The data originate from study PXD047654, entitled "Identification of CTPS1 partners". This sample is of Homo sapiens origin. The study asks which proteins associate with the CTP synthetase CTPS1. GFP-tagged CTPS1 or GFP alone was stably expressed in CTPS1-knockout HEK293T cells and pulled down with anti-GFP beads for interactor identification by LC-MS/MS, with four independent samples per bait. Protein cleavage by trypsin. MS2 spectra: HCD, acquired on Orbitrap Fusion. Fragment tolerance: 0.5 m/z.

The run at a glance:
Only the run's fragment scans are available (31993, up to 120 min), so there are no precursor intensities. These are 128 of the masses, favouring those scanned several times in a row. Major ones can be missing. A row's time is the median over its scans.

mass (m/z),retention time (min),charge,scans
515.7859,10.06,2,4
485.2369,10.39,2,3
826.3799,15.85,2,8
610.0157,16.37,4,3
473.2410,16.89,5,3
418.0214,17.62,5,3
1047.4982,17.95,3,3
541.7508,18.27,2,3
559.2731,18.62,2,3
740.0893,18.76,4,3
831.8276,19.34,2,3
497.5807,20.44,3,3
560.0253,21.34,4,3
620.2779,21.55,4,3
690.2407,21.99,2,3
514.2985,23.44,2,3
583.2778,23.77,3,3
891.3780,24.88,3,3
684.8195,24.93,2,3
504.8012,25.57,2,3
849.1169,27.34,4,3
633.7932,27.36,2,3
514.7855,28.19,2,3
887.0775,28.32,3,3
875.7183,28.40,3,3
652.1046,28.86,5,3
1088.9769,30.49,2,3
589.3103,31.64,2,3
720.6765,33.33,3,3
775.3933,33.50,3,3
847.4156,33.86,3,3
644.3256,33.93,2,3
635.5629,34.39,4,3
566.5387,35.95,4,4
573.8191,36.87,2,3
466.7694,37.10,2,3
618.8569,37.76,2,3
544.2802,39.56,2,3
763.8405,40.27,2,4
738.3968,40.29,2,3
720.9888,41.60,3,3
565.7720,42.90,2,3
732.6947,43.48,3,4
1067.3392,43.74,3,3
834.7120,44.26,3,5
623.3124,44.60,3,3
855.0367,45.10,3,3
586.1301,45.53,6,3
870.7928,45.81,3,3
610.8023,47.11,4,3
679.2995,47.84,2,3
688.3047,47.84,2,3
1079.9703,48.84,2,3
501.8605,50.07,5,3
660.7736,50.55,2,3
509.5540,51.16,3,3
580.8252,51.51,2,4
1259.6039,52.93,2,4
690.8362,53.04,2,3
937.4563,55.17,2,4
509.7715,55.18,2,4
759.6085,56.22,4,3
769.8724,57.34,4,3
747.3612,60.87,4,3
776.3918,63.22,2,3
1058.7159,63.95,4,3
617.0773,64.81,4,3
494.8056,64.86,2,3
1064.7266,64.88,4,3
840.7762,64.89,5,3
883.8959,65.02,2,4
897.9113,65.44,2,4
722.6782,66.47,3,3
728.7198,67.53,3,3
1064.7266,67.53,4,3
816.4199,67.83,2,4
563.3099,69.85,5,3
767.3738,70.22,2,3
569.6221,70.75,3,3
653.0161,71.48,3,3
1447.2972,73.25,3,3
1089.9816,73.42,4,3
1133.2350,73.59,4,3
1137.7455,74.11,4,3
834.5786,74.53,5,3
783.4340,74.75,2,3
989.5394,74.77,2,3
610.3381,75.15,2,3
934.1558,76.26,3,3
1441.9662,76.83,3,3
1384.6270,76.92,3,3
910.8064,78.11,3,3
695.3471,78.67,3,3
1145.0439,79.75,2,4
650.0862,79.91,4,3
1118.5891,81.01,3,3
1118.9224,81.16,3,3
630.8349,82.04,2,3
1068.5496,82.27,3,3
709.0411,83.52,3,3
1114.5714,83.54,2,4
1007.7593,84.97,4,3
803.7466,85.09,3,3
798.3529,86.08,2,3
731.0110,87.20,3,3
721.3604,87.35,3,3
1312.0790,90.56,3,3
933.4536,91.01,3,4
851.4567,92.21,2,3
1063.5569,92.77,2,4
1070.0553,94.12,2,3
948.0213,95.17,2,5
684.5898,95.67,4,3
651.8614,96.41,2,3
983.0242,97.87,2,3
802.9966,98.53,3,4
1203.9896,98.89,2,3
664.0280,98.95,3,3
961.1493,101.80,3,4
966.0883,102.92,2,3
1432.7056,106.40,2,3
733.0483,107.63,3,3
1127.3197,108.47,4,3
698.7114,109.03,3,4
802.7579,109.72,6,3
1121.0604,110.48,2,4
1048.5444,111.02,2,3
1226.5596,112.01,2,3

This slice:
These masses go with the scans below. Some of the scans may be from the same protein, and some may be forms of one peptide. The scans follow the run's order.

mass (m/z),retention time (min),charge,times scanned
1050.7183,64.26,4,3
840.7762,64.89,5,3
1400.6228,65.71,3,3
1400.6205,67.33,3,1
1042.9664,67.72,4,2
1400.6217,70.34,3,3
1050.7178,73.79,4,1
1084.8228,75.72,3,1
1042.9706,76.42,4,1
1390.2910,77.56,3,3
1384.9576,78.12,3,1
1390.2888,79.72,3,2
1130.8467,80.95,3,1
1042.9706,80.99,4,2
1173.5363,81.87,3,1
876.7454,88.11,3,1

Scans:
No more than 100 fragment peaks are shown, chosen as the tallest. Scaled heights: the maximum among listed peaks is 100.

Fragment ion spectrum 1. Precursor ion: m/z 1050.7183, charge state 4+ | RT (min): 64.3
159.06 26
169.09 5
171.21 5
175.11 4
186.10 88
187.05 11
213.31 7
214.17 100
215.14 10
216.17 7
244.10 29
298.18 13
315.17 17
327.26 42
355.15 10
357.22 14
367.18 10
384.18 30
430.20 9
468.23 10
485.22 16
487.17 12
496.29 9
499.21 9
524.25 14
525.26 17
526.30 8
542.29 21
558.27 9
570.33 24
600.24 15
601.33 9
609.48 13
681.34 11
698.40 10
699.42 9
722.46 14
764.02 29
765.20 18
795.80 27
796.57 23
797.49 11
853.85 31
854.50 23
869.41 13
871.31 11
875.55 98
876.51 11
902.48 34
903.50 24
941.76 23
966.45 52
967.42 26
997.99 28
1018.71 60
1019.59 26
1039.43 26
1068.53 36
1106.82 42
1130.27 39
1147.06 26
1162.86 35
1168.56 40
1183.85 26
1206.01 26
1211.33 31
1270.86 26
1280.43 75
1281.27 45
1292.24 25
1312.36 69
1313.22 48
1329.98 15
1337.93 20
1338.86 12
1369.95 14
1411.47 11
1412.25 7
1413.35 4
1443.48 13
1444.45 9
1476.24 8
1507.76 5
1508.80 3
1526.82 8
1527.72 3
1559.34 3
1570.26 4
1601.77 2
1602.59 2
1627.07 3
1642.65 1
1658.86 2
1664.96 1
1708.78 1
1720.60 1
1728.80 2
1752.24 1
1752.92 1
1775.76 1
Matched peaks: 175.11 = y1 +R | 496.29 = y4 +GTM[Dioxidation] | 869.41 = y8 | 966.45 = y9 +P | 609.48 = y11^2+ +HN | 722.46 = y13^2+ +PE | 795.80 = y14^2+ +M[Oxidation] | 1162.86 = y21^2+ | 1312.36 = y24^2+ +PTT | 875.55 = y24^3+ | 1507.76 = y27^2+ +EFD | 1039.43 = y28^3+ +T | 1658.86 = y30^2+ +NS | 1211.33 = y33^3+ +QDA | 1292.24 = y35^3+ +GW | 1329.98 = y36^3+ +L | 214.17 = b2 +NV | 327.26 = b3 +L | 384.18 = b4 +G | 570.33 = b5 +W | 698.40 = b6 +Q | 1775.76 = b16 | 367.18 = b4-NH3 | 681.34 = b6-NH3 | 186.10 = a2 | 542.29 = a5 | 1068.53 = b10-NH3 or y29^3+ | 1130.27 = b31^3+ or y31^3+ | 1168.56 = b11-H2O or y32^3+ | 1443.48 = y26^2+ or y13 | 159.06 = imm(W) | 967.42 = y9 isotope
Top hit: NVLGWQDANSTEFDPTTSHPVVVDM[Oxidation]PEHNPGQMGGTM[Dioxidation]R
Confidence: 0.60
Alternatives: NVLGWQDANSTEFDPTTSHPVVVDM[Oxidation]PEHNPGQM[Dioxidation]GGTMR (confidence 0.25)
From: CTP synthase 1 (CTPS1, P17812)

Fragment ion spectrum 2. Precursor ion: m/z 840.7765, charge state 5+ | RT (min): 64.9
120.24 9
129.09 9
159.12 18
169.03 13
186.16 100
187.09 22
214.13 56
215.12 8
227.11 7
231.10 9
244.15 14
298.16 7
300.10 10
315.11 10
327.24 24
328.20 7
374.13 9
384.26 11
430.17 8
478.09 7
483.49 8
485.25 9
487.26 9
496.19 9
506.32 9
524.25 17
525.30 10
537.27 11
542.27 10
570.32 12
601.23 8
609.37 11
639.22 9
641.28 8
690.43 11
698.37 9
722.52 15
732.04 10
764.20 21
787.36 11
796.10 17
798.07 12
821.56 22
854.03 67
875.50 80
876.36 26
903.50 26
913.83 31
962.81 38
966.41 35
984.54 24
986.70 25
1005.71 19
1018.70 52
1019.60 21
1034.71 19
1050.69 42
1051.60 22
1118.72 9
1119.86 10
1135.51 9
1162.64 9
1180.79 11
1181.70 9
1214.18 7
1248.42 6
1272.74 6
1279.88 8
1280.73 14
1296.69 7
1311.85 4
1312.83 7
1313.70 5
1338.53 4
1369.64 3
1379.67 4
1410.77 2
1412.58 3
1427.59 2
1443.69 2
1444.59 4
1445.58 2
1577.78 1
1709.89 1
Matched peaks: 496.19 = y4 | 966.41 = y9 | 609.37 = y11^2+ +HN | 1443.69 = y13 +PE | 722.52 = y13^2+ | 796.10 = y14^2+ +M[Oxidation] | 1050.69 = y19^2+ | 1162.64 = y21^2+ +SH | 875.50 = y24^3+ +PTT | 1369.64 = y25^2+ +D | 913.83 = y25^3+ | 962.81 = y26^3+ +F | 1005.71 = y27^3+ +E | 214.13 = b2 +NV | 327.24 = b3 +L | 384.26 = b4 +G | 570.32 = b5 +W | 698.37 = b6 +Q | 732.04 = b13^2+ | 1577.78 = b14 +D | 1248.42 = b23^2+ | 478.09 = y4-H2O | 1444.59 = b13-H2O | 1296.69 = b24-H2O^2+ | 186.16 = a2 | 542.27 = a5 | 120.24 = imm(F) | 159.12 = imm(W)
Top hit: NVLGWQDANSTEFDPTTSHPVVVDM[Oxidation]PEHNPGQMGGTM[Dioxidation]R
Confidence: 0.75
Alternatives: NVLGWQDANSTEFDPTTSHPVVVDM[Oxidation]PEHNPGQM[Dioxidation]GGTMR (confidence 0.10)
From: CTP synthase 1 (CTPS1, P17812)

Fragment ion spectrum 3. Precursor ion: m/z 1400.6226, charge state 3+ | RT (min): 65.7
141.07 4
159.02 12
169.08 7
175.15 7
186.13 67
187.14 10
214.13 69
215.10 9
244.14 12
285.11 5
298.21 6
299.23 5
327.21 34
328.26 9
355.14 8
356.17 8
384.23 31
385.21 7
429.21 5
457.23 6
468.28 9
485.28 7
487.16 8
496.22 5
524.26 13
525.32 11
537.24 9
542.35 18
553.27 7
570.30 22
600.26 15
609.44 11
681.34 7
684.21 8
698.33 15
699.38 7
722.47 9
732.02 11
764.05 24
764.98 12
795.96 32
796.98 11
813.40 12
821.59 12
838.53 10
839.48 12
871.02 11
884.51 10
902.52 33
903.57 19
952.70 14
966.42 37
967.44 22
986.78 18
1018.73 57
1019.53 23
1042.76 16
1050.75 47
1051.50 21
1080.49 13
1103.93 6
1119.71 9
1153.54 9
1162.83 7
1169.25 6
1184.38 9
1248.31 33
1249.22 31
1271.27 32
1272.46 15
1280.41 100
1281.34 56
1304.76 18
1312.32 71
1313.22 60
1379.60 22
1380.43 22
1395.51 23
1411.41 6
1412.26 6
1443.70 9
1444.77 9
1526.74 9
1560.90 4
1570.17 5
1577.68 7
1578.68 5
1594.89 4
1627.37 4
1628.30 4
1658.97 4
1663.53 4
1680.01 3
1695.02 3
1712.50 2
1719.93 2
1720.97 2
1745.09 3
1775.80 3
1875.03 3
Matched peaks: 175.15 = y1 +R | 496.22 = y4 +GTM[Dioxidation] | 684.21 = y6 +MG | 966.42 = y9 +PGQ | 1080.49 = y10 +N | 609.44 = y11^2+ +H | 1443.70 = y13 +PE | 722.47 = y13^2+ | 795.96 = y14^2+ +M[Oxidation] | 952.70 = y17^2+ +VVD | 1050.75 = y19^2+ +PV | 1312.32 = y24^2+ | 1658.97 = y30^2+ | 214.13 = b2 +NV | 327.21 = b3 +L | 384.23 = b4 +G | 570.30 = b5 +W | 698.33 = b6 +Q | 813.40 = b7 +D | 884.51 = b8 +A | 732.02 = b13^2+ | 1577.68 = b14 +D | 1775.80 = b16 +PT | 1248.31 = b23^2+ | 1379.60 = b25^2+ +DM[Oxidation] | 1560.90 = b28^2+ +PEH | 1695.02 = b31^2+ +NPG | 1153.54 = y21-H2O^2+ | 681.34 = b6-NH3 | 186.13 = a2 | 542.35 = a5 | 159.02 = imm(W) | 385.21 = b4 isotope | 699.38 = b6 isotope | 967.44 = y9 isotope | 1578.68 = b14 isotope
Top hit: NVLGWQDANSTEFDPTTSHPVVVDM[Oxidation]PEHNPGQMGGTM[Dioxidation]R
Confidence: 0.70
Alternatives: NVLGWQDANSTEFDPTTSHPVVVDM[Oxidation]PEHNPGQM[Dioxidation]GGTMR (confidence 0.20)
From: CTP synthase 1 (CTPS1, P17812)

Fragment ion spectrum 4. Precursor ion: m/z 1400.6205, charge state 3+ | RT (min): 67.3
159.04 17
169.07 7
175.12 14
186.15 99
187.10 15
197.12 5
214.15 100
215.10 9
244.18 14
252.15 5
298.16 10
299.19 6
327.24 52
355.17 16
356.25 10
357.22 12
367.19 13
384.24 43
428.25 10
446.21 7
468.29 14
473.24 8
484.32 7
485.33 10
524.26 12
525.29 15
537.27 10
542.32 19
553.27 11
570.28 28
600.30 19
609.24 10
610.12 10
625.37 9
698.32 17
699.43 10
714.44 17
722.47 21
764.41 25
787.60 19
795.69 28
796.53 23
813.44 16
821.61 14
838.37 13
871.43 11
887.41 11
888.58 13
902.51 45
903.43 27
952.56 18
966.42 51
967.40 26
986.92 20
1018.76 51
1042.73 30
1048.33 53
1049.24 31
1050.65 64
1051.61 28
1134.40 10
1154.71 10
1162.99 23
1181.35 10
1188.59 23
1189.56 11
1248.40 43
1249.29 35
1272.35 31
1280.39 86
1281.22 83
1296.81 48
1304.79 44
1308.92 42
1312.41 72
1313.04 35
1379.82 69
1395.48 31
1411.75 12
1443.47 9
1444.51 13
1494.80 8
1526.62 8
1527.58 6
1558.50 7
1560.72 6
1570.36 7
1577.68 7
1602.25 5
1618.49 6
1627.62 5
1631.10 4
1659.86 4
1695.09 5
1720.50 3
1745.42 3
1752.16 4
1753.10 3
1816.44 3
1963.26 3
Matched peaks: 175.12 = y1 +R | 966.42 = y9 | 609.24 = y11^2+ +HN | 722.47 = y13^2+ +PE | 952.56 = y17^2+ | 1050.65 = y19^2+ +PV | 1162.99 = y21^2+ +SH | 1312.41 = y24^2+ +PTT | 1558.50 = y28^2+ | 1752.16 = y32^2+ | 214.15 = b2 +NV | 327.24 = b3 +L | 384.24 = b4 +G | 570.28 = b5 +W | 698.32 = b6 +Q | 813.44 = b7 +D | 1577.68 = b14 | 888.58 = b16^2+ +PT | 1248.40 = b23^2+ | 1695.09 = b31^2+ | 446.21 = y4-H2O | 197.12 = b2-NH3 | 367.19 = b4-NH3 | 553.27 = b5-NH3 | 1296.81 = b24-H2O^2+ | 186.15 = a2 | 542.32 = a5 | 1443.47 = y26^2+ or y13 | 159.04 = imm(W) | 967.40 = y9 isotope
Top hit: NVLGWQDANSTEFDPTTSHPVVVDM[Oxidation]PEHNPGQM[Dioxidation]GGTMR
Confidence: 0.75
Alternatives: NVLGWQDANSTEFDPTTSHPVVVDM[Oxidation]PEHNPGQMGGTM[Dioxidation]R (confidence 0.15)
From: CTP synthase 1 (CTPS1, P17812)

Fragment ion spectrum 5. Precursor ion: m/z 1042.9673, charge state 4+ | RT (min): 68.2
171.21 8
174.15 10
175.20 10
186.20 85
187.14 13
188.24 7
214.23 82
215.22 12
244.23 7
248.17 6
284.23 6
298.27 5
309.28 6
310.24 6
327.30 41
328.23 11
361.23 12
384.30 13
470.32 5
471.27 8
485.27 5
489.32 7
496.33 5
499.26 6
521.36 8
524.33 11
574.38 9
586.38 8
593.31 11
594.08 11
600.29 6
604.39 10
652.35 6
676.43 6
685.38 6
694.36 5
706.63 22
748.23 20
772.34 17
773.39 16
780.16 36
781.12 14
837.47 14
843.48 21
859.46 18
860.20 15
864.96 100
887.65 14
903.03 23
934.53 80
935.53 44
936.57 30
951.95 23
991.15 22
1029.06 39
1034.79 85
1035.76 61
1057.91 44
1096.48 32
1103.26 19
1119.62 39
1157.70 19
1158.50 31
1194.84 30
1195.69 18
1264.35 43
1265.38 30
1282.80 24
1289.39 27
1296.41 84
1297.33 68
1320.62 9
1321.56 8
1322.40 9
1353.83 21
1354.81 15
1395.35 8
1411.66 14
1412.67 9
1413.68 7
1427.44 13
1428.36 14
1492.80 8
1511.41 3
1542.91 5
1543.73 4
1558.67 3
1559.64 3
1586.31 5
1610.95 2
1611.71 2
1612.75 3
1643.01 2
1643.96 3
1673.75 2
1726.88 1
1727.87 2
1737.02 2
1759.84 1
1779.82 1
Matched peaks: 175.20 = y1 +R | 521.36 = y5 | 652.35 = y6 +M | 887.65 = y16^2+ | 1034.79 = y19^2+ +PVV | 864.96 = y24^3+ | 1542.91 = y28^2+ | 1029.06 = y28^3+ | 1586.31 = y29^2+ +S | 1057.91 = y29^3+ | 1119.62 = y31^3+ +AN | 214.23 = b2 +NV | 327.30 = b3 +L | 384.30 = b4 +G | 309.28 = b3-H2O | 186.20 = a2 | 594.08 = y11^2+ or b11^2+
Top hit: NVLGWQDANSTEFDPTTSHPVVVDM[Oxidation]PEHNPGQ[Deamidated]MGGTMR
Confidence: 0.60
Alternatives: NVLGWQDANSTEFDPTTSHPVVVDM[Oxidation]PEHN[Deamidated]PGQMGGTMR (confidence 0.10); NVLGWQDAN[Deamidated]STEFDPTTSHPVVVDM[Oxidation]PEHNPGQMGGTMR (confidence 0.05); NVLGWQ[Deamidated]DANSTEFDPTTSHPVVVDM[Oxidation]PEHNPGQMGGTMR (confidence 0.05)
From: CTP synthase 1 (CTPS1, P17812)

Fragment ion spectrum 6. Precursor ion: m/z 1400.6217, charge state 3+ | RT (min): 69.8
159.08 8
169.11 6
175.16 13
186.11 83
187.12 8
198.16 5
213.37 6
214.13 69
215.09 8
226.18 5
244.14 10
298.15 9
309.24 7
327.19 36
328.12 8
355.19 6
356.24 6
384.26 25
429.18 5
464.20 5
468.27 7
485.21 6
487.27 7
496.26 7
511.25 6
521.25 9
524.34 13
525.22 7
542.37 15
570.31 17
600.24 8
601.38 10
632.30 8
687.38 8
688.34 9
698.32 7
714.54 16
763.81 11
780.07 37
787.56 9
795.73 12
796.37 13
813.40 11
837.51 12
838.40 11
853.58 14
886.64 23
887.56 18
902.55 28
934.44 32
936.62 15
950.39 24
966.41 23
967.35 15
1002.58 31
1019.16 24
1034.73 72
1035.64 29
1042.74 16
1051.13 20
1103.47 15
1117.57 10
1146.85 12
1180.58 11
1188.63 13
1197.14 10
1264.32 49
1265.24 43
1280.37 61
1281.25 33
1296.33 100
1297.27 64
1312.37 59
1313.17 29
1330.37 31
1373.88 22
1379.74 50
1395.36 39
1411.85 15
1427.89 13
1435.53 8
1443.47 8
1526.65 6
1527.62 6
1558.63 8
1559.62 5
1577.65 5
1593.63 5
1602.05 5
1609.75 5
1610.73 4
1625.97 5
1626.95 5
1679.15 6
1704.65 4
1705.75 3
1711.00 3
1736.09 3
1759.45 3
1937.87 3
Matched peaks: nothing assigned
Top hit: no confident match

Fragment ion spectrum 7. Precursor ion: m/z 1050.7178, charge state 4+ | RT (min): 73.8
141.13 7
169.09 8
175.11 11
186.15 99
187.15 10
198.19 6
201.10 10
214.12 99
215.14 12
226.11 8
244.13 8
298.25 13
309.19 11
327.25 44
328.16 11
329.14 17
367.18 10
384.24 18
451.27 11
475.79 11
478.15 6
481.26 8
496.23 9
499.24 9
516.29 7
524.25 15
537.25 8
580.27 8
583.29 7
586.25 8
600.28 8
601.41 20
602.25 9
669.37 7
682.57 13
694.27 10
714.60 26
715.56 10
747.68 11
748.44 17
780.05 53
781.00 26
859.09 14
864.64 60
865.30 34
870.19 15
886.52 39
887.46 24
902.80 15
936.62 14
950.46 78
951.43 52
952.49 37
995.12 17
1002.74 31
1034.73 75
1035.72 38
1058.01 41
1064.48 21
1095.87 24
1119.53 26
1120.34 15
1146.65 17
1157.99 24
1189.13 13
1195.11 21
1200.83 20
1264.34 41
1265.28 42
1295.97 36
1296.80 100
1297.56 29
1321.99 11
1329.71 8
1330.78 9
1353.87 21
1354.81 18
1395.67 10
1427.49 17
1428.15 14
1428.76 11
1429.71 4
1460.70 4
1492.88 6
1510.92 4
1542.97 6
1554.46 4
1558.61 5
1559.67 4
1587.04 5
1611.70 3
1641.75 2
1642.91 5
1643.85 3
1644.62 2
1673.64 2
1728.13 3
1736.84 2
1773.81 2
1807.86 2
Matched peaks: 175.11 = y1 +R | 537.25 = y5 | 950.46 = y9 | 475.79 = y9^2+ | 1064.48 = y10 +N | 601.41 = y11^2+ +H | 1330.78 = y12 +E | 714.60 = y13^2+ +P | 1558.61 = y14 +M | 780.05 = y14^2+ | 1673.64 = y15 +D | 936.62 = y17^2+ +VV | 1034.73 = y19^2+ +PV | 1146.65 = y21^2+ +SH | 1295.97 = y24^2+ +PTT | 864.64 = y24^3+ | 1353.87 = y25^2+ +D | 902.80 = y25^3+ | 995.12 = y27^3+ +EF | 1642.91 = y30^2+ +NST | 1095.87 = y30^3+ | 1119.53 = y31^3+ +A | 214.12 = b2 +NV | 327.25 = b3 +L | 384.24 = b4 +G | 1807.86 = b16 | 1264.34 = b23^2+ | 1321.99 = b24^2+ +D | 309.19 = b3-H2O | 367.18 = b4-NH3 | 186.15 = a2 | 1329.71 = y36^3+ or b12-H2O | 1427.49 = y26^2+ or y13 | 951.43 = y9 isotope | 1559.67 = y14 isotope
Top hit: NVLGW[Dioxidation]QDANSTEFDPTTSHPVVVDMPEHNPGQMGGTM[Oxidation]R
Confidence: 0.65
Alternatives: NVLGW[Dioxidation]QDANSTEFDPTTSHPVVVDMPEHNPGQM[Oxidation]GGTMR (confidence 0.20)
From: CTP synthase 1 (CTPS1, P17812)

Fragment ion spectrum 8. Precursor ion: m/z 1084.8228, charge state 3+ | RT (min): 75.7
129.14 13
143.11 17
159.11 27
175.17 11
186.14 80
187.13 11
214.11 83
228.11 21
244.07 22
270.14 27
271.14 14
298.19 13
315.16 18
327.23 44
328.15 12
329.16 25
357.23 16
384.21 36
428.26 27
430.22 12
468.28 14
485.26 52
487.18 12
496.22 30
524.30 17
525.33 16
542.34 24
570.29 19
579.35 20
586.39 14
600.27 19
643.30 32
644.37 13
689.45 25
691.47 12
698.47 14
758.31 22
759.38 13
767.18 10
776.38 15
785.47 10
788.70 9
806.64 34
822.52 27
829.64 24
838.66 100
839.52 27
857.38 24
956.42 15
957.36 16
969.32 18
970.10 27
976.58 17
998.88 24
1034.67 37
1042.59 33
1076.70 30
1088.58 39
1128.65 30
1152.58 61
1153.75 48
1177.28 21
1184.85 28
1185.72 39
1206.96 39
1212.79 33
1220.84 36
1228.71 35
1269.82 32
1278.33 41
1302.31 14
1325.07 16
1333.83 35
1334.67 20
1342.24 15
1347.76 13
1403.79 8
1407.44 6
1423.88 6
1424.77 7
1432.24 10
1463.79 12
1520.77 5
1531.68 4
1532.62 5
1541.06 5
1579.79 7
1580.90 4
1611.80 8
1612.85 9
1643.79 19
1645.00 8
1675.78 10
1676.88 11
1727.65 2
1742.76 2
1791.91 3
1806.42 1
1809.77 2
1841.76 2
Matched peaks: 270.14 = y2 +HN | 496.22 = y4 +PE | 643.30 = y5 +M[Oxidation] | 758.31 = y6 +D | 857.38 = y7 +V | 956.42 = y8 +V | 1152.58 = y10 +PV | 1675.78 = y15 | 838.66 = y15^2+ | 969.32 = y17^2+ +FD | 1184.85 = y21^2+ | 1220.84 = y22^2+ +A | 1278.33 = y23^2+ +D | 1342.24 = y24^2+ +Q | 957.36 = y25^3+ +W | 1463.79 = y26^2+ +G | 214.11 = b2 +NV | 327.23 = b3 +L | 384.21 = b4 +G | 570.29 = b5 +W | 698.47 = b6 +Q | 186.14 = a2 | 542.34 = a5 | 159.11 = imm(W) | 644.37 = y5 isotope | 759.38 = y6 isotope | 1153.75 = y10 isotope | 1676.88 = y15 isotope
Top hit: NVLGWQDANSTEFDPTTSHPVVVDM[Oxidation]PEHN
Confidence: 0.99
From: CTP synthase 1 (CTPS1, P17812)

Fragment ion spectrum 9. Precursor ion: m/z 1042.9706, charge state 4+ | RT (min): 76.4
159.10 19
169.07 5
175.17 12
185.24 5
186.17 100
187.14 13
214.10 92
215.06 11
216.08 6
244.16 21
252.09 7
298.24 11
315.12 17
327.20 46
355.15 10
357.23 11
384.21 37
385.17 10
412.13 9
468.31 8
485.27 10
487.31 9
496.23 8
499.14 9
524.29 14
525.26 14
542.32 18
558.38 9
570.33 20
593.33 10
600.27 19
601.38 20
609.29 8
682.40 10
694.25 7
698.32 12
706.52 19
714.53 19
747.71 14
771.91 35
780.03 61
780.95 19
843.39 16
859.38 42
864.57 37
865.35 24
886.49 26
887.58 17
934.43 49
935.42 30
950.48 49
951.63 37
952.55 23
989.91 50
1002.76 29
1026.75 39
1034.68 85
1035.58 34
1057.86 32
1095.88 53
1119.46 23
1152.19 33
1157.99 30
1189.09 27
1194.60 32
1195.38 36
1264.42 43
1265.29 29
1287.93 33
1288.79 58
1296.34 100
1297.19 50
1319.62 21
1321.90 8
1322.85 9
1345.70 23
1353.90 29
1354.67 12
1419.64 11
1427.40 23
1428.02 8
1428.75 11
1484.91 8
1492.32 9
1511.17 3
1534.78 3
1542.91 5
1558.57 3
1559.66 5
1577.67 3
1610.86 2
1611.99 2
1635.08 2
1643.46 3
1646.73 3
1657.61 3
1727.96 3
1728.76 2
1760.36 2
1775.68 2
Compared with scan 8, this peptide measures about 916.41 Da heavier. Recurring here: that scan's b2, b3, b4, b5 and b6. Shifted by that mass, divided by the ion's charge: that scan's y21^2+ to 1643.46 (y30^2+ here).
Matched peaks: 175.17 = y1 +R | 468.31 = y9^2+ | 525.26 = y10^2+ +N | 1034.68 = y19^2+ | 1296.34 = y24^2+ | 1353.90 = y25^2+ +D | 1542.91 = y28^2+ +TEF | 1057.86 = y29^3+ +S | 1643.46 = y30^2+ +N | 1095.88 = y30^3+ | 1157.99 = y32^3+ +DA | 1319.62 = y36^3+ | 214.10 = b2 +NV | 327.20 = b3 +L | 384.21 = b4 +G | 570.33 = b5 +W | 698.32 = b6 +Q | 1577.67 = b14 | 1775.68 = b16 +PT | 1288.79 = b36^3+ | 186.17 = a2 | 542.32 = a5 | 1646.73 = a15 | 1427.40 = y26^2+ or b26^2+ | 1492.32 = y27^2+ or b27^2+ | 159.10 = imm(W) | 385.17 = b4 isotope
Top hit: NVLGWQDANSTEFDPTTSHPVVVDM[Oxidation]PEHNPGQ[Deamidated]MGGTMR
Confidence: 0.60
Alternatives: NVLGWQDANSTEFDPTTSHPVVVDM[Oxidation]PEHNPGQMGGTMR at M+1 (confidence 0.20); NVLGWQDANSTEFDPTTSHPVVVDM[Oxidation]PEHN[Deamidated]PGQMGGTMR (confidence 0.05)
From: CTP synthase 1 (CTPS1, P17812)

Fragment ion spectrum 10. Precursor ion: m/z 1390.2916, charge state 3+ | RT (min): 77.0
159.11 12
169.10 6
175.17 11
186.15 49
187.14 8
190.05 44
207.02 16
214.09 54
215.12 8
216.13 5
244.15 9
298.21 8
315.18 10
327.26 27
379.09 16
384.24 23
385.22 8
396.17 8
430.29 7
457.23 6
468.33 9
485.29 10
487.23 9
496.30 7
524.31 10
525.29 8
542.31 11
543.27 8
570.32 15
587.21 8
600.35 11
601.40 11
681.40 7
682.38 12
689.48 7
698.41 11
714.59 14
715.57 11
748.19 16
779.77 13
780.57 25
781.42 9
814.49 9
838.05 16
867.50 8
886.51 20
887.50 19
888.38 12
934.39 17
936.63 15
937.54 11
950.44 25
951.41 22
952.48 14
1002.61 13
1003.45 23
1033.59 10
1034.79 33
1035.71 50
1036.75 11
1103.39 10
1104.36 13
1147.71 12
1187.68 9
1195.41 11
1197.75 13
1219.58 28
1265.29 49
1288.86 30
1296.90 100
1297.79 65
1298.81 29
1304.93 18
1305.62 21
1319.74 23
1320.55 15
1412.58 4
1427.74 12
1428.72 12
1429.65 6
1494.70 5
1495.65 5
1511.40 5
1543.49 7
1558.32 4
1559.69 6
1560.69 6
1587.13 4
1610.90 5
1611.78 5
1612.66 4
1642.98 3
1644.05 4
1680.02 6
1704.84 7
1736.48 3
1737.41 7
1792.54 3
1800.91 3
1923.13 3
Against scan 8, the neutral mass is about 916.41 Da heavier. The peaks in common include that scan's b2, b3, b4, b5 and b6. Shifted by that mass, divided by the ion's charge: scan 8's y4 to 1412.58 (y13 here), y15^2+ to 1296.90 (y24^2+ here), y23^2+ to 1736.48 (y32^2+ here).
Matched peaks: 175.17 = y1 +R | 468.33 = y9^2+ | 1412.58 = y13 | 1034.79 = y19^2+ | 1103.39 = y20^2+ +H | 1197.75 = y22^2+ +TS | 1296.90 = y24^2+ +PT | 1736.48 = y32^2+ | 214.09 = b2 +NV | 327.26 = b3 +L | 384.24 = b4 +G | 570.32 = b5 +W | 698.41 = b6 +Q | 1305.62 = b24^2+ | 1288.86 = b36^3+ | 681.40 = b6-NH3 | 186.15 = a2 | 542.31 = a5 | 838.05 = y15^2+ or b15^2+ | 1427.74 = y26^2+ or b26^2+ | 159.11 = imm(W) | 385.22 = b4 isotope
Top hit: NVLGWQDANSTEFDPTTSHPVVVDM[Oxidation]PEHNPGQ[Deamidated]MGGTMR
Confidence: 0.50
Alternatives: NVLGWQDANSTEFDPTTSHPVVVDM[Oxidation]PEHN[Deamidated]PGQMGGTMR (confidence 0.40)
From: CTP synthase 1 (CTPS1, P17812)

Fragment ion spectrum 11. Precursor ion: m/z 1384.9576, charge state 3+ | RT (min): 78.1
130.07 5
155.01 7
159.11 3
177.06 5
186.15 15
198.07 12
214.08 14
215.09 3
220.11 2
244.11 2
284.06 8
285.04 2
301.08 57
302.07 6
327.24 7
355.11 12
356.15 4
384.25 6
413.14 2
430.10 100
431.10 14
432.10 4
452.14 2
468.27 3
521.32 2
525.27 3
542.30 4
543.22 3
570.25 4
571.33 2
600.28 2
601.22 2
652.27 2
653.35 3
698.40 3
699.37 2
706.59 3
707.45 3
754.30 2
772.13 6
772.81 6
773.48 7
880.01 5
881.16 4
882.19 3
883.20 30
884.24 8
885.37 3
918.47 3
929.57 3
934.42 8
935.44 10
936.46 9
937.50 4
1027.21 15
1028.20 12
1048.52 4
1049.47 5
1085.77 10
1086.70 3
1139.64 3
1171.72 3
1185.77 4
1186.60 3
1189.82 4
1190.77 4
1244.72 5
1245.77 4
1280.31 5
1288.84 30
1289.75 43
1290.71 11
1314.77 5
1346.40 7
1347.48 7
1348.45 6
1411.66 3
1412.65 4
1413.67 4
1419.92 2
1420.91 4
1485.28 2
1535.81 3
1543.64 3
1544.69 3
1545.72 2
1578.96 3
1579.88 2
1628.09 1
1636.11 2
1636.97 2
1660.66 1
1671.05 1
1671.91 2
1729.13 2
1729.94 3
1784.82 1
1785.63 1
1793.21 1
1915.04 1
Against scan 8, this peptide measures about 900.40 Da heavier. Recurring here: scan 8's b2, b3, b4, b5 and b6. Moved by the same mass, divided by the ion's charge: that scan's y5 to 1543.64 (y14 here), y15^2+ to 1288.84 (y24^2+ here).
Matched peaks: 521.32 = y5 | 652.27 = y6 +M | 935.44 = y9 +PGQ[Deamidated] | 468.27 = y9^2+ | 1049.47 = y10 +N | 525.27 = y10^2+ | 1412.65 = y13 +PEH | 1543.64 = y14 +M | 1027.21 = y19^2+ | 1288.84 = y24^2+ | 1346.40 = y25^2+ +D | 214.08 = b2 +NV | 327.24 = b3 +L | 384.25 = b4 +G | 570.25 = b5 +W | 698.40 = b6 +Q | 1085.77 = b10 | 918.47 = y9-NH3 | 186.15 = a2 | 159.11 = imm(W) | 1086.70 = b10 isotope | 1544.69 = y14 isotope
Top hit: NVLGWQDANSTEFDPTTSHPVVVDMPEHNPGQ[Deamidated]MGGTMR
Confidence: 0.85
From: CTP synthase 1 (CTPS1, P17812)

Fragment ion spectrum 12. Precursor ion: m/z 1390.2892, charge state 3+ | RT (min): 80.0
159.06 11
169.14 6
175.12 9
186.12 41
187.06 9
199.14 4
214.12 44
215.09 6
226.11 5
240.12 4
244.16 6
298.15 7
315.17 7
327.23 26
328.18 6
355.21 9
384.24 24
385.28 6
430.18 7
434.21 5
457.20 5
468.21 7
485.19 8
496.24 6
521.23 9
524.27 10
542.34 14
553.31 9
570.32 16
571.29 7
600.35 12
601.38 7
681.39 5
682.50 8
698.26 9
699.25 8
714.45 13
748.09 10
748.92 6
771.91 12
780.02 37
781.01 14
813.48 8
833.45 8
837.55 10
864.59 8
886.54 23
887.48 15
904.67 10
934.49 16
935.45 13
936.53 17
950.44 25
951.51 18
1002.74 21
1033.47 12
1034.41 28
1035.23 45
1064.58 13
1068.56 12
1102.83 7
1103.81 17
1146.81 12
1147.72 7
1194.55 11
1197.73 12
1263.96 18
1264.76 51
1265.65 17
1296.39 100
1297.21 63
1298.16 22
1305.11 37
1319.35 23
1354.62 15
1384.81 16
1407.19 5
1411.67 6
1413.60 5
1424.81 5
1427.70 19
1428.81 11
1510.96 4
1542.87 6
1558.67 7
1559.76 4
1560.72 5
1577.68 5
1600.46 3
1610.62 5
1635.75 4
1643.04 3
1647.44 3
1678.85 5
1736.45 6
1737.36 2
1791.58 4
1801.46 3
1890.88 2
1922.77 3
Against scan 11, this peptide measures about 15.99 Da heavier. Shared peaks include scan 11's b2, b3, b4, b5, b6 and y5. Moved by the same mass, divided by the ion's charge: scan 11's y19^2+ to 1035.23, y24^2+ to 1296.39.
Matched peaks: 175.12 = y1 +R | 521.23 = y5 | 950.44 = y9 | 1035.23 = y19^2+ | 1103.81 = y20^2+ +H | 1197.73 = y22^2+ +TS | 1296.39 = y24^2+ +PT | 1427.70 = y26^2+ +FD | 1542.87 = y28^2+ +TE | 1736.45 = y32^2+ | 1319.35 = y36^3+ | 214.12 = b2 +NV | 327.23 = b3 +L | 384.24 = b4 +G | 570.32 = b5 +W | 698.26 = b6 +Q | 813.48 = b7 +D | 1577.68 = b14 | 1305.11 = b24^2+ | 553.31 = b5-NH3 | 681.39 = b6-NH3 | 1560.72 = b14-NH3 | 186.12 = a2 | 542.34 = a5 | 159.06 = imm(W) | 385.28 = b4 isotope | 571.29 = b5 isotope | 951.51 = y9 isotope
Top hit: NVLGWQDANSTEFDPTTSHPVVVDMPEHN[Deamidated]PGQM[Oxidation]GGTMR
Confidence: 0.95
From: CTP synthase 1 (CTPS1, P17812)

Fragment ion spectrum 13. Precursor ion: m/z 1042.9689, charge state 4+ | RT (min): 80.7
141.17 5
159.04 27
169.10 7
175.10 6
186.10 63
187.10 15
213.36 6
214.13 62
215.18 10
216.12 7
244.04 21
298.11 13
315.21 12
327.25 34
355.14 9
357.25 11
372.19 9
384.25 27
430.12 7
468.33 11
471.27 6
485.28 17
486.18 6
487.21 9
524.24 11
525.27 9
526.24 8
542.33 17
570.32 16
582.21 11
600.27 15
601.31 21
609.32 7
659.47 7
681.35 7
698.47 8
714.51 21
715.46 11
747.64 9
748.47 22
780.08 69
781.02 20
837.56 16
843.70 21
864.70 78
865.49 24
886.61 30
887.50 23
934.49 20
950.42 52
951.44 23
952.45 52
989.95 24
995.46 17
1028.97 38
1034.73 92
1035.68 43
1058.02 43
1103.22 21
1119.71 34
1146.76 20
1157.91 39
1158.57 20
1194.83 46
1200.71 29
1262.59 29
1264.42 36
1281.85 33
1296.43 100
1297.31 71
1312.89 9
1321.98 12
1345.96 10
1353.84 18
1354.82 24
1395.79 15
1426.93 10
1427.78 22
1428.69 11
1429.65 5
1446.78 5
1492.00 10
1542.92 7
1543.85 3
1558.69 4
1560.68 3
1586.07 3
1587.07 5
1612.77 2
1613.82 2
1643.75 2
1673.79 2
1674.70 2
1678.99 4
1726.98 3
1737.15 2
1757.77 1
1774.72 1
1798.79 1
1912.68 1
The same neutral mass as scan 12, at another charge. Recurring here: that scan's b4, b5, b6, y1, y9, y24^2+, y26^2+ and y28^2+.
Matched peaks: 175.10 = y1 +R | 950.42 = y9 | 1034.73 = y19^2+ | 1296.43 = y24^2+ | 864.70 = y24^3+ | 1427.78 = y26^2+ +FD | 952.45 = y26^3+ | 1492.00 = y27^2+ +E | 995.46 = y27^3+ | 1542.92 = y28^2+ +T | 1028.97 = y28^3+ | 1586.07 = y29^2+ +S | 1058.02 = y29^3+ | 1119.71 = y31^3+ +AN | 1157.91 = y32^3+ +D | 1200.71 = y33^3+ +Q | 1262.59 = y34^3+ +W | 1281.85 = y35^3+ +G | 214.13 = b2 +NV | 327.25 = b3 +L | 384.25 = b4 +G | 570.32 = b5 +W | 698.47 = b6 +Q | 681.35 = b6-NH3 | 1560.68 = b14-NH3 | 186.10 = a2 | 542.33 = a5 | 1158.57 = a11 | 159.04 = imm(W) | 951.44 = y9 isotope
Top hit: NVLGWQDANSTEFDPTTSHPVVVDMPEHN[Deamidated]PGQM[Oxidation]GGTMR
Confidence: 0.70
Alternatives: NVLGWQDANSTEFDPTTSHPVVVDMPEHN[Deamidated]PGQMGGTM[Oxidation]R (confidence 0.30)
From: CTP synthase 1 (CTPS1, P17812)

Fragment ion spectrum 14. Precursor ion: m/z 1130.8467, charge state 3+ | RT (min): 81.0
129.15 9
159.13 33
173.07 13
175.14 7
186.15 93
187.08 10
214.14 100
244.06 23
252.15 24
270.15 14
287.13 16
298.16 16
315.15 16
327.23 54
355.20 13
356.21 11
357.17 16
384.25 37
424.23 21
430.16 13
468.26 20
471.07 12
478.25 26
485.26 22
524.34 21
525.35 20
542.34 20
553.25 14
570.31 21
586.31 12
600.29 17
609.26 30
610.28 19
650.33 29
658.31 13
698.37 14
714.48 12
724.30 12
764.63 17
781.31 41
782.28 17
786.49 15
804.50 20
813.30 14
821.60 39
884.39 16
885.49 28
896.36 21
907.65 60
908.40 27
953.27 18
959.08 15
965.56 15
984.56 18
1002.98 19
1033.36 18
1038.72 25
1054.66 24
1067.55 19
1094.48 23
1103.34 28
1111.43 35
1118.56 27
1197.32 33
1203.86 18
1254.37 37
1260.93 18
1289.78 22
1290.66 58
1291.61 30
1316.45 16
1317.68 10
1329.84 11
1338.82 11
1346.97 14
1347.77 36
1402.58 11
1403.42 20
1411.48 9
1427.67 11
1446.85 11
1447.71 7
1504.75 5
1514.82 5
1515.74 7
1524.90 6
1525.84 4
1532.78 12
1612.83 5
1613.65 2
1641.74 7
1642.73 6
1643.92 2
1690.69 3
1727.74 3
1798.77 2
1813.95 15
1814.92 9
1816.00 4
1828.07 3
Relative to scan 8, this peptide measures about 138.07 Da heavier. Shared peaks include scan 8's b2, b3, b4, b5 and b6. Shifted by that mass: scan 8's y5 to 781.31 (y7 here), y6 to 896.36 (y8 here), y8 to 1094.48 (y10 here), y10 to 1290.66 (y12 here), y15 to 1813.95 (y17 here).
Matched peaks: 173.07 = y2 +PG | 287.13 = y3 +N | 424.23 = y4 +H | 553.25 = y5 +E | 650.33 = y6 +P | 781.31 = y7 +M | 896.36 = y8 +D | 1094.48 = y10 +VV | 1290.66 = y12 +PV | 1427.67 = y13 +H | 714.48 = y13^2+ | 1514.82 = y14 +S | 1813.95 = y17 +PTT | 907.65 = y17^2+ | 1038.72 = y19^2+ +FD | 1103.34 = y20^2+ +E | 1197.32 = y22^2+ +ST | 1254.37 = y23^2+ +N | 1289.78 = y24^2+ +A | 1346.97 = y25^2+ +D | 1532.78 = y28^2+ +GWQ | 214.14 = b2 +NV | 327.23 = b3 +L | 384.25 = b4 +G | 570.31 = b5 +W | 698.37 = b6 +Q | 813.30 = b7 +D | 884.39 = b8 +A | 270.15 = y3-NH3 | 1067.55 = b10-H2O | 186.15 = a2 | 542.34 = a5 | 159.13 = imm(W) | 782.28 = y7 isotope | 1291.61 = y12 isotope | 1814.92 = y17 isotope
Top hit: NVLGWQDANSTEFDPTTSHPVVVDMPEHNPG
Confidence: 0.99
From: CTP synthase 1 (CTPS1, P17812)

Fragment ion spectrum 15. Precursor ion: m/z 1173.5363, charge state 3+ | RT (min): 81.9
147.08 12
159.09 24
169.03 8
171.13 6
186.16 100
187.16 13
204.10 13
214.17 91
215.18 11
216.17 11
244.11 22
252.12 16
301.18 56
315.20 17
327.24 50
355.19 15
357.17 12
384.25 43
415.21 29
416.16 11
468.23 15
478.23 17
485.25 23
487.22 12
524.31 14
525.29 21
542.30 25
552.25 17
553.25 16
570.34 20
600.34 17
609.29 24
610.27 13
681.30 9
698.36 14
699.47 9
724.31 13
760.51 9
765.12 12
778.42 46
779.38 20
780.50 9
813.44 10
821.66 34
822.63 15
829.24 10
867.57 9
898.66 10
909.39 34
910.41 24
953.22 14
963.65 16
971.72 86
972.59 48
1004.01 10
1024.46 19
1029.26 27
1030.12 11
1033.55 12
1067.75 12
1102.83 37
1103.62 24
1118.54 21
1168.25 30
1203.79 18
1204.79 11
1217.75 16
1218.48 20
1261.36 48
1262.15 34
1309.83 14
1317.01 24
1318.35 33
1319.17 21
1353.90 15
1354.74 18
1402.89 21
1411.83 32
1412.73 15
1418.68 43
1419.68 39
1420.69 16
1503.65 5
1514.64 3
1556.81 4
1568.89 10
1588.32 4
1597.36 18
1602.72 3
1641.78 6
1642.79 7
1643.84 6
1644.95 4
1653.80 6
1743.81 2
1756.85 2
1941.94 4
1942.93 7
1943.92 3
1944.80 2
Compared with scan 14, the neutral mass is about 128.07 Da heavier. The peaks in common include scan 14's b2, b3, b4, b5, b6 and b7. Shifted by that mass: that scan's y2 to 301.18 (y3 here), y3 to 415.21 (y4 here), y4 to 552.25 (y5 here), y5 to 681.30 (y6 here), y6 to 778.42 (y7 here).
Matched peaks: 147.08 = y1 +Q | 204.10 = y2 +G | 301.18 = y3 +P | 415.21 = y4 +N | 552.25 = y5 +H | 681.30 = y6 +E | 778.42 = y7 +P | 909.39 = y8 +M | 1024.46 = y9 +D | 1418.68 = y13 | 1642.79 = y15 +SH | 1743.81 = y16 +T | 1941.94 = y18 +PT | 971.72 = y18^2+ | 1029.26 = y19^2+ +D | 1217.75 = y22^2+ +TEF | 1261.36 = y23^2+ +S | 1318.35 = y24^2+ +N | 1353.90 = y25^2+ +A | 214.17 = b2 +NV | 327.24 = b3 +L | 384.25 = b4 +G | 570.34 = b5 +W | 698.36 = b6 +Q | 813.44 = b7 +D | 542.30 = a5 | 186.16 = a2 or y2-H2O | 1102.83 = y20^2+ or y30^3+ | 159.09 = imm(W) | 416.16 = y4 isotope | 779.38 = y7 isotope | 910.41 = y8 isotope | 1643.84 = y15 isotope
Top hit: NVLGWQDANSTEFDPTTSHPVVVDMPEHNPGQ
Confidence: 0.99
From: CTP synthase 1 (CTPS1, P17812)

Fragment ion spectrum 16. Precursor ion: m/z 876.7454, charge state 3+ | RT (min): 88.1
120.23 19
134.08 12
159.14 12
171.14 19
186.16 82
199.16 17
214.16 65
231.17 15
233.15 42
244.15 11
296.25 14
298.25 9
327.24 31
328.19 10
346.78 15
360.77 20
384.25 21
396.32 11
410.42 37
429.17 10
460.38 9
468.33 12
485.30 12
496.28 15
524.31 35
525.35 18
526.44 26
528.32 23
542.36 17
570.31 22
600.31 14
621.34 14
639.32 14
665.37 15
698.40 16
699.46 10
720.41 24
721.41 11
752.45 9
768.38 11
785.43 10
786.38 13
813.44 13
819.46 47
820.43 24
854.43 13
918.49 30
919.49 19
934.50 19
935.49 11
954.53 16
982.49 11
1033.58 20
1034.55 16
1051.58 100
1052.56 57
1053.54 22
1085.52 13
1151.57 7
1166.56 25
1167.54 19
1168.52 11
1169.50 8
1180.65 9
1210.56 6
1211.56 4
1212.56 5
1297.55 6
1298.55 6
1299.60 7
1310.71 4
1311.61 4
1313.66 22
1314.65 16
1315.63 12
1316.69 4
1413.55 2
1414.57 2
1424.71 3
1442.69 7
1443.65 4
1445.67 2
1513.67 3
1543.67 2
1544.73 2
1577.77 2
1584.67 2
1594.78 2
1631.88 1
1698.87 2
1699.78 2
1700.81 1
Against scan 14, the neutral mass is about 762.30 Da lighter. The peaks in common include scan 14's b2, b3, b4, b5, b6 and b7. Shifted by that mass: that scan's y8 to 134.08 (y1 here), y12 to 528.32 (y5 here), y13 to 665.37 (y6 here), y14 to 752.45 (y7 here), y17 to 1051.58 (y10 here).
Matched peaks: 134.08 = y1 +D | 233.15 = y2 +V | 528.32 = y5 +PVV | 665.37 = y6 +H | 752.45 = y7 +S | 954.53 = y9 +TT | 1051.58 = y10 +P | 526.44 = y10^2+ | 1166.56 = y11 +D | 1313.66 = y12 +F | 1442.69 = y13 +E | 1543.67 = y14 +T | 1151.57 = y21^2+ | 214.16 = b2 +NV | 327.24 = b3 +L | 384.25 = b4 +G | 570.31 = b5 +W | 698.40 = b6 +Q | 813.44 = b7 +D | 1085.52 = b10 +ANS | 1577.77 = b14 | 982.49 = b18^2+ | 1033.58 = y10-H2O | 1424.71 = y13-H2O | 1297.55 = b12-H2O | 186.16 = a2 | 542.36 = a5 | 785.43 = a7 | 120.23 = imm(F) | 159.14 = imm(W) | 1034.55 = y10-H2O isotope | 1052.56 = y10 isotope | 1167.54 = y11 isotope | 1314.65 = y12 isotope | 1443.65 = y13 isotope | 1544.73 = y14 isotope
Top hit: NVLGWQDANSTEFDPTTSHPVVVD
Confidence: 0.99
From: CTP synthase 1 (CTPS1, P17812)

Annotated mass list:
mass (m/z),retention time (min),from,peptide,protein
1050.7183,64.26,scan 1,NVLGWQDANSTEFDPTTSHPVVVDM[Oxidation]PEHNPGQMGGTM[Dioxidation]R (site uncertain),CTPS1
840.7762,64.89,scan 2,NVLGWQDANSTEFDPTTSHPVVVDM[Oxidation]PEHNPGQMGGTM[Dioxidation]R (site uncertain),CTPS1
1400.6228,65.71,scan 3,NVLGWQDANSTEFDPTTSHPVVVDM[Oxidation]PEHNPGQMGGTM[Dioxidation]R (site uncertain),CTPS1
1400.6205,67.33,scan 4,NVLGWQDANSTEFDPTTSHPVVVDM[Oxidation]PEHNPGQM[Dioxidation]GGTMR (site uncertain),CTPS1
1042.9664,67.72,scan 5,NVLGWQDANSTEFDPTTSHPVVVDM[Oxidation]PEHNPGQ[Deamidated]MGGTMR (site uncertain),CTPS1
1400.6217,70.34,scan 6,no label,-
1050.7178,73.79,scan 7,NVLGW[Dioxidation]QDANSTEFDPTTSHPVVVDMPEHNPGQMGGTM[Oxidation]R (site uncertain),CTPS1
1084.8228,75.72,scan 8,NVLGWQDANSTEFDPTTSHPVVVDM[Oxidation]PEHN,CTPS1
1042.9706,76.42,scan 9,NVLGWQDANSTEFDPTTSHPVVVDM[Oxidation]PEHNPGQ[Deamidated]MGGTMR (modification uncertain),CTPS1
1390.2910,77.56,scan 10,NVLGWQDANSTEFDPTTSHPVVVDM[Oxidation]PEHNPGQ[Deamidated]MGGTMR (site uncertain),CTPS1
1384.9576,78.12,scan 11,NVLGWQDANSTEFDPTTSHPVVVDMPEHNPGQ[Deamidated]MGGTMR,CTPS1
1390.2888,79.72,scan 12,NVLGWQDANSTEFDPTTSHPVVVDMPEHN[Deamidated]PGQM[Oxidation]GGTMR,CTPS1
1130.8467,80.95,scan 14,NVLGWQDANSTEFDPTTSHPVVVDMPEHNPG,CTPS1
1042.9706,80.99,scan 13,NVLGWQDANSTEFDPTTSHPVVVDMPEHN[Deamidated]PGQM[Oxidation]GGTMR (site uncertain),CTPS1
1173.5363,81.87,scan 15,NVLGWQDANSTEFDPTTSHPVVVDMPEHNPGQ,CTPS1
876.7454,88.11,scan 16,NVLGWQDANSTEFDPTTSHPVVVD,CTPS1

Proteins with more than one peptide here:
- Scans 1, 2, 3, 4, 5, 7, 8, 9, 10, 11, 12, 13, 14, 15 and 16: 5 peptides of CTP synthase 1 (CTPS1, P17812). These scans cover residues 412-449 of its 591 residues.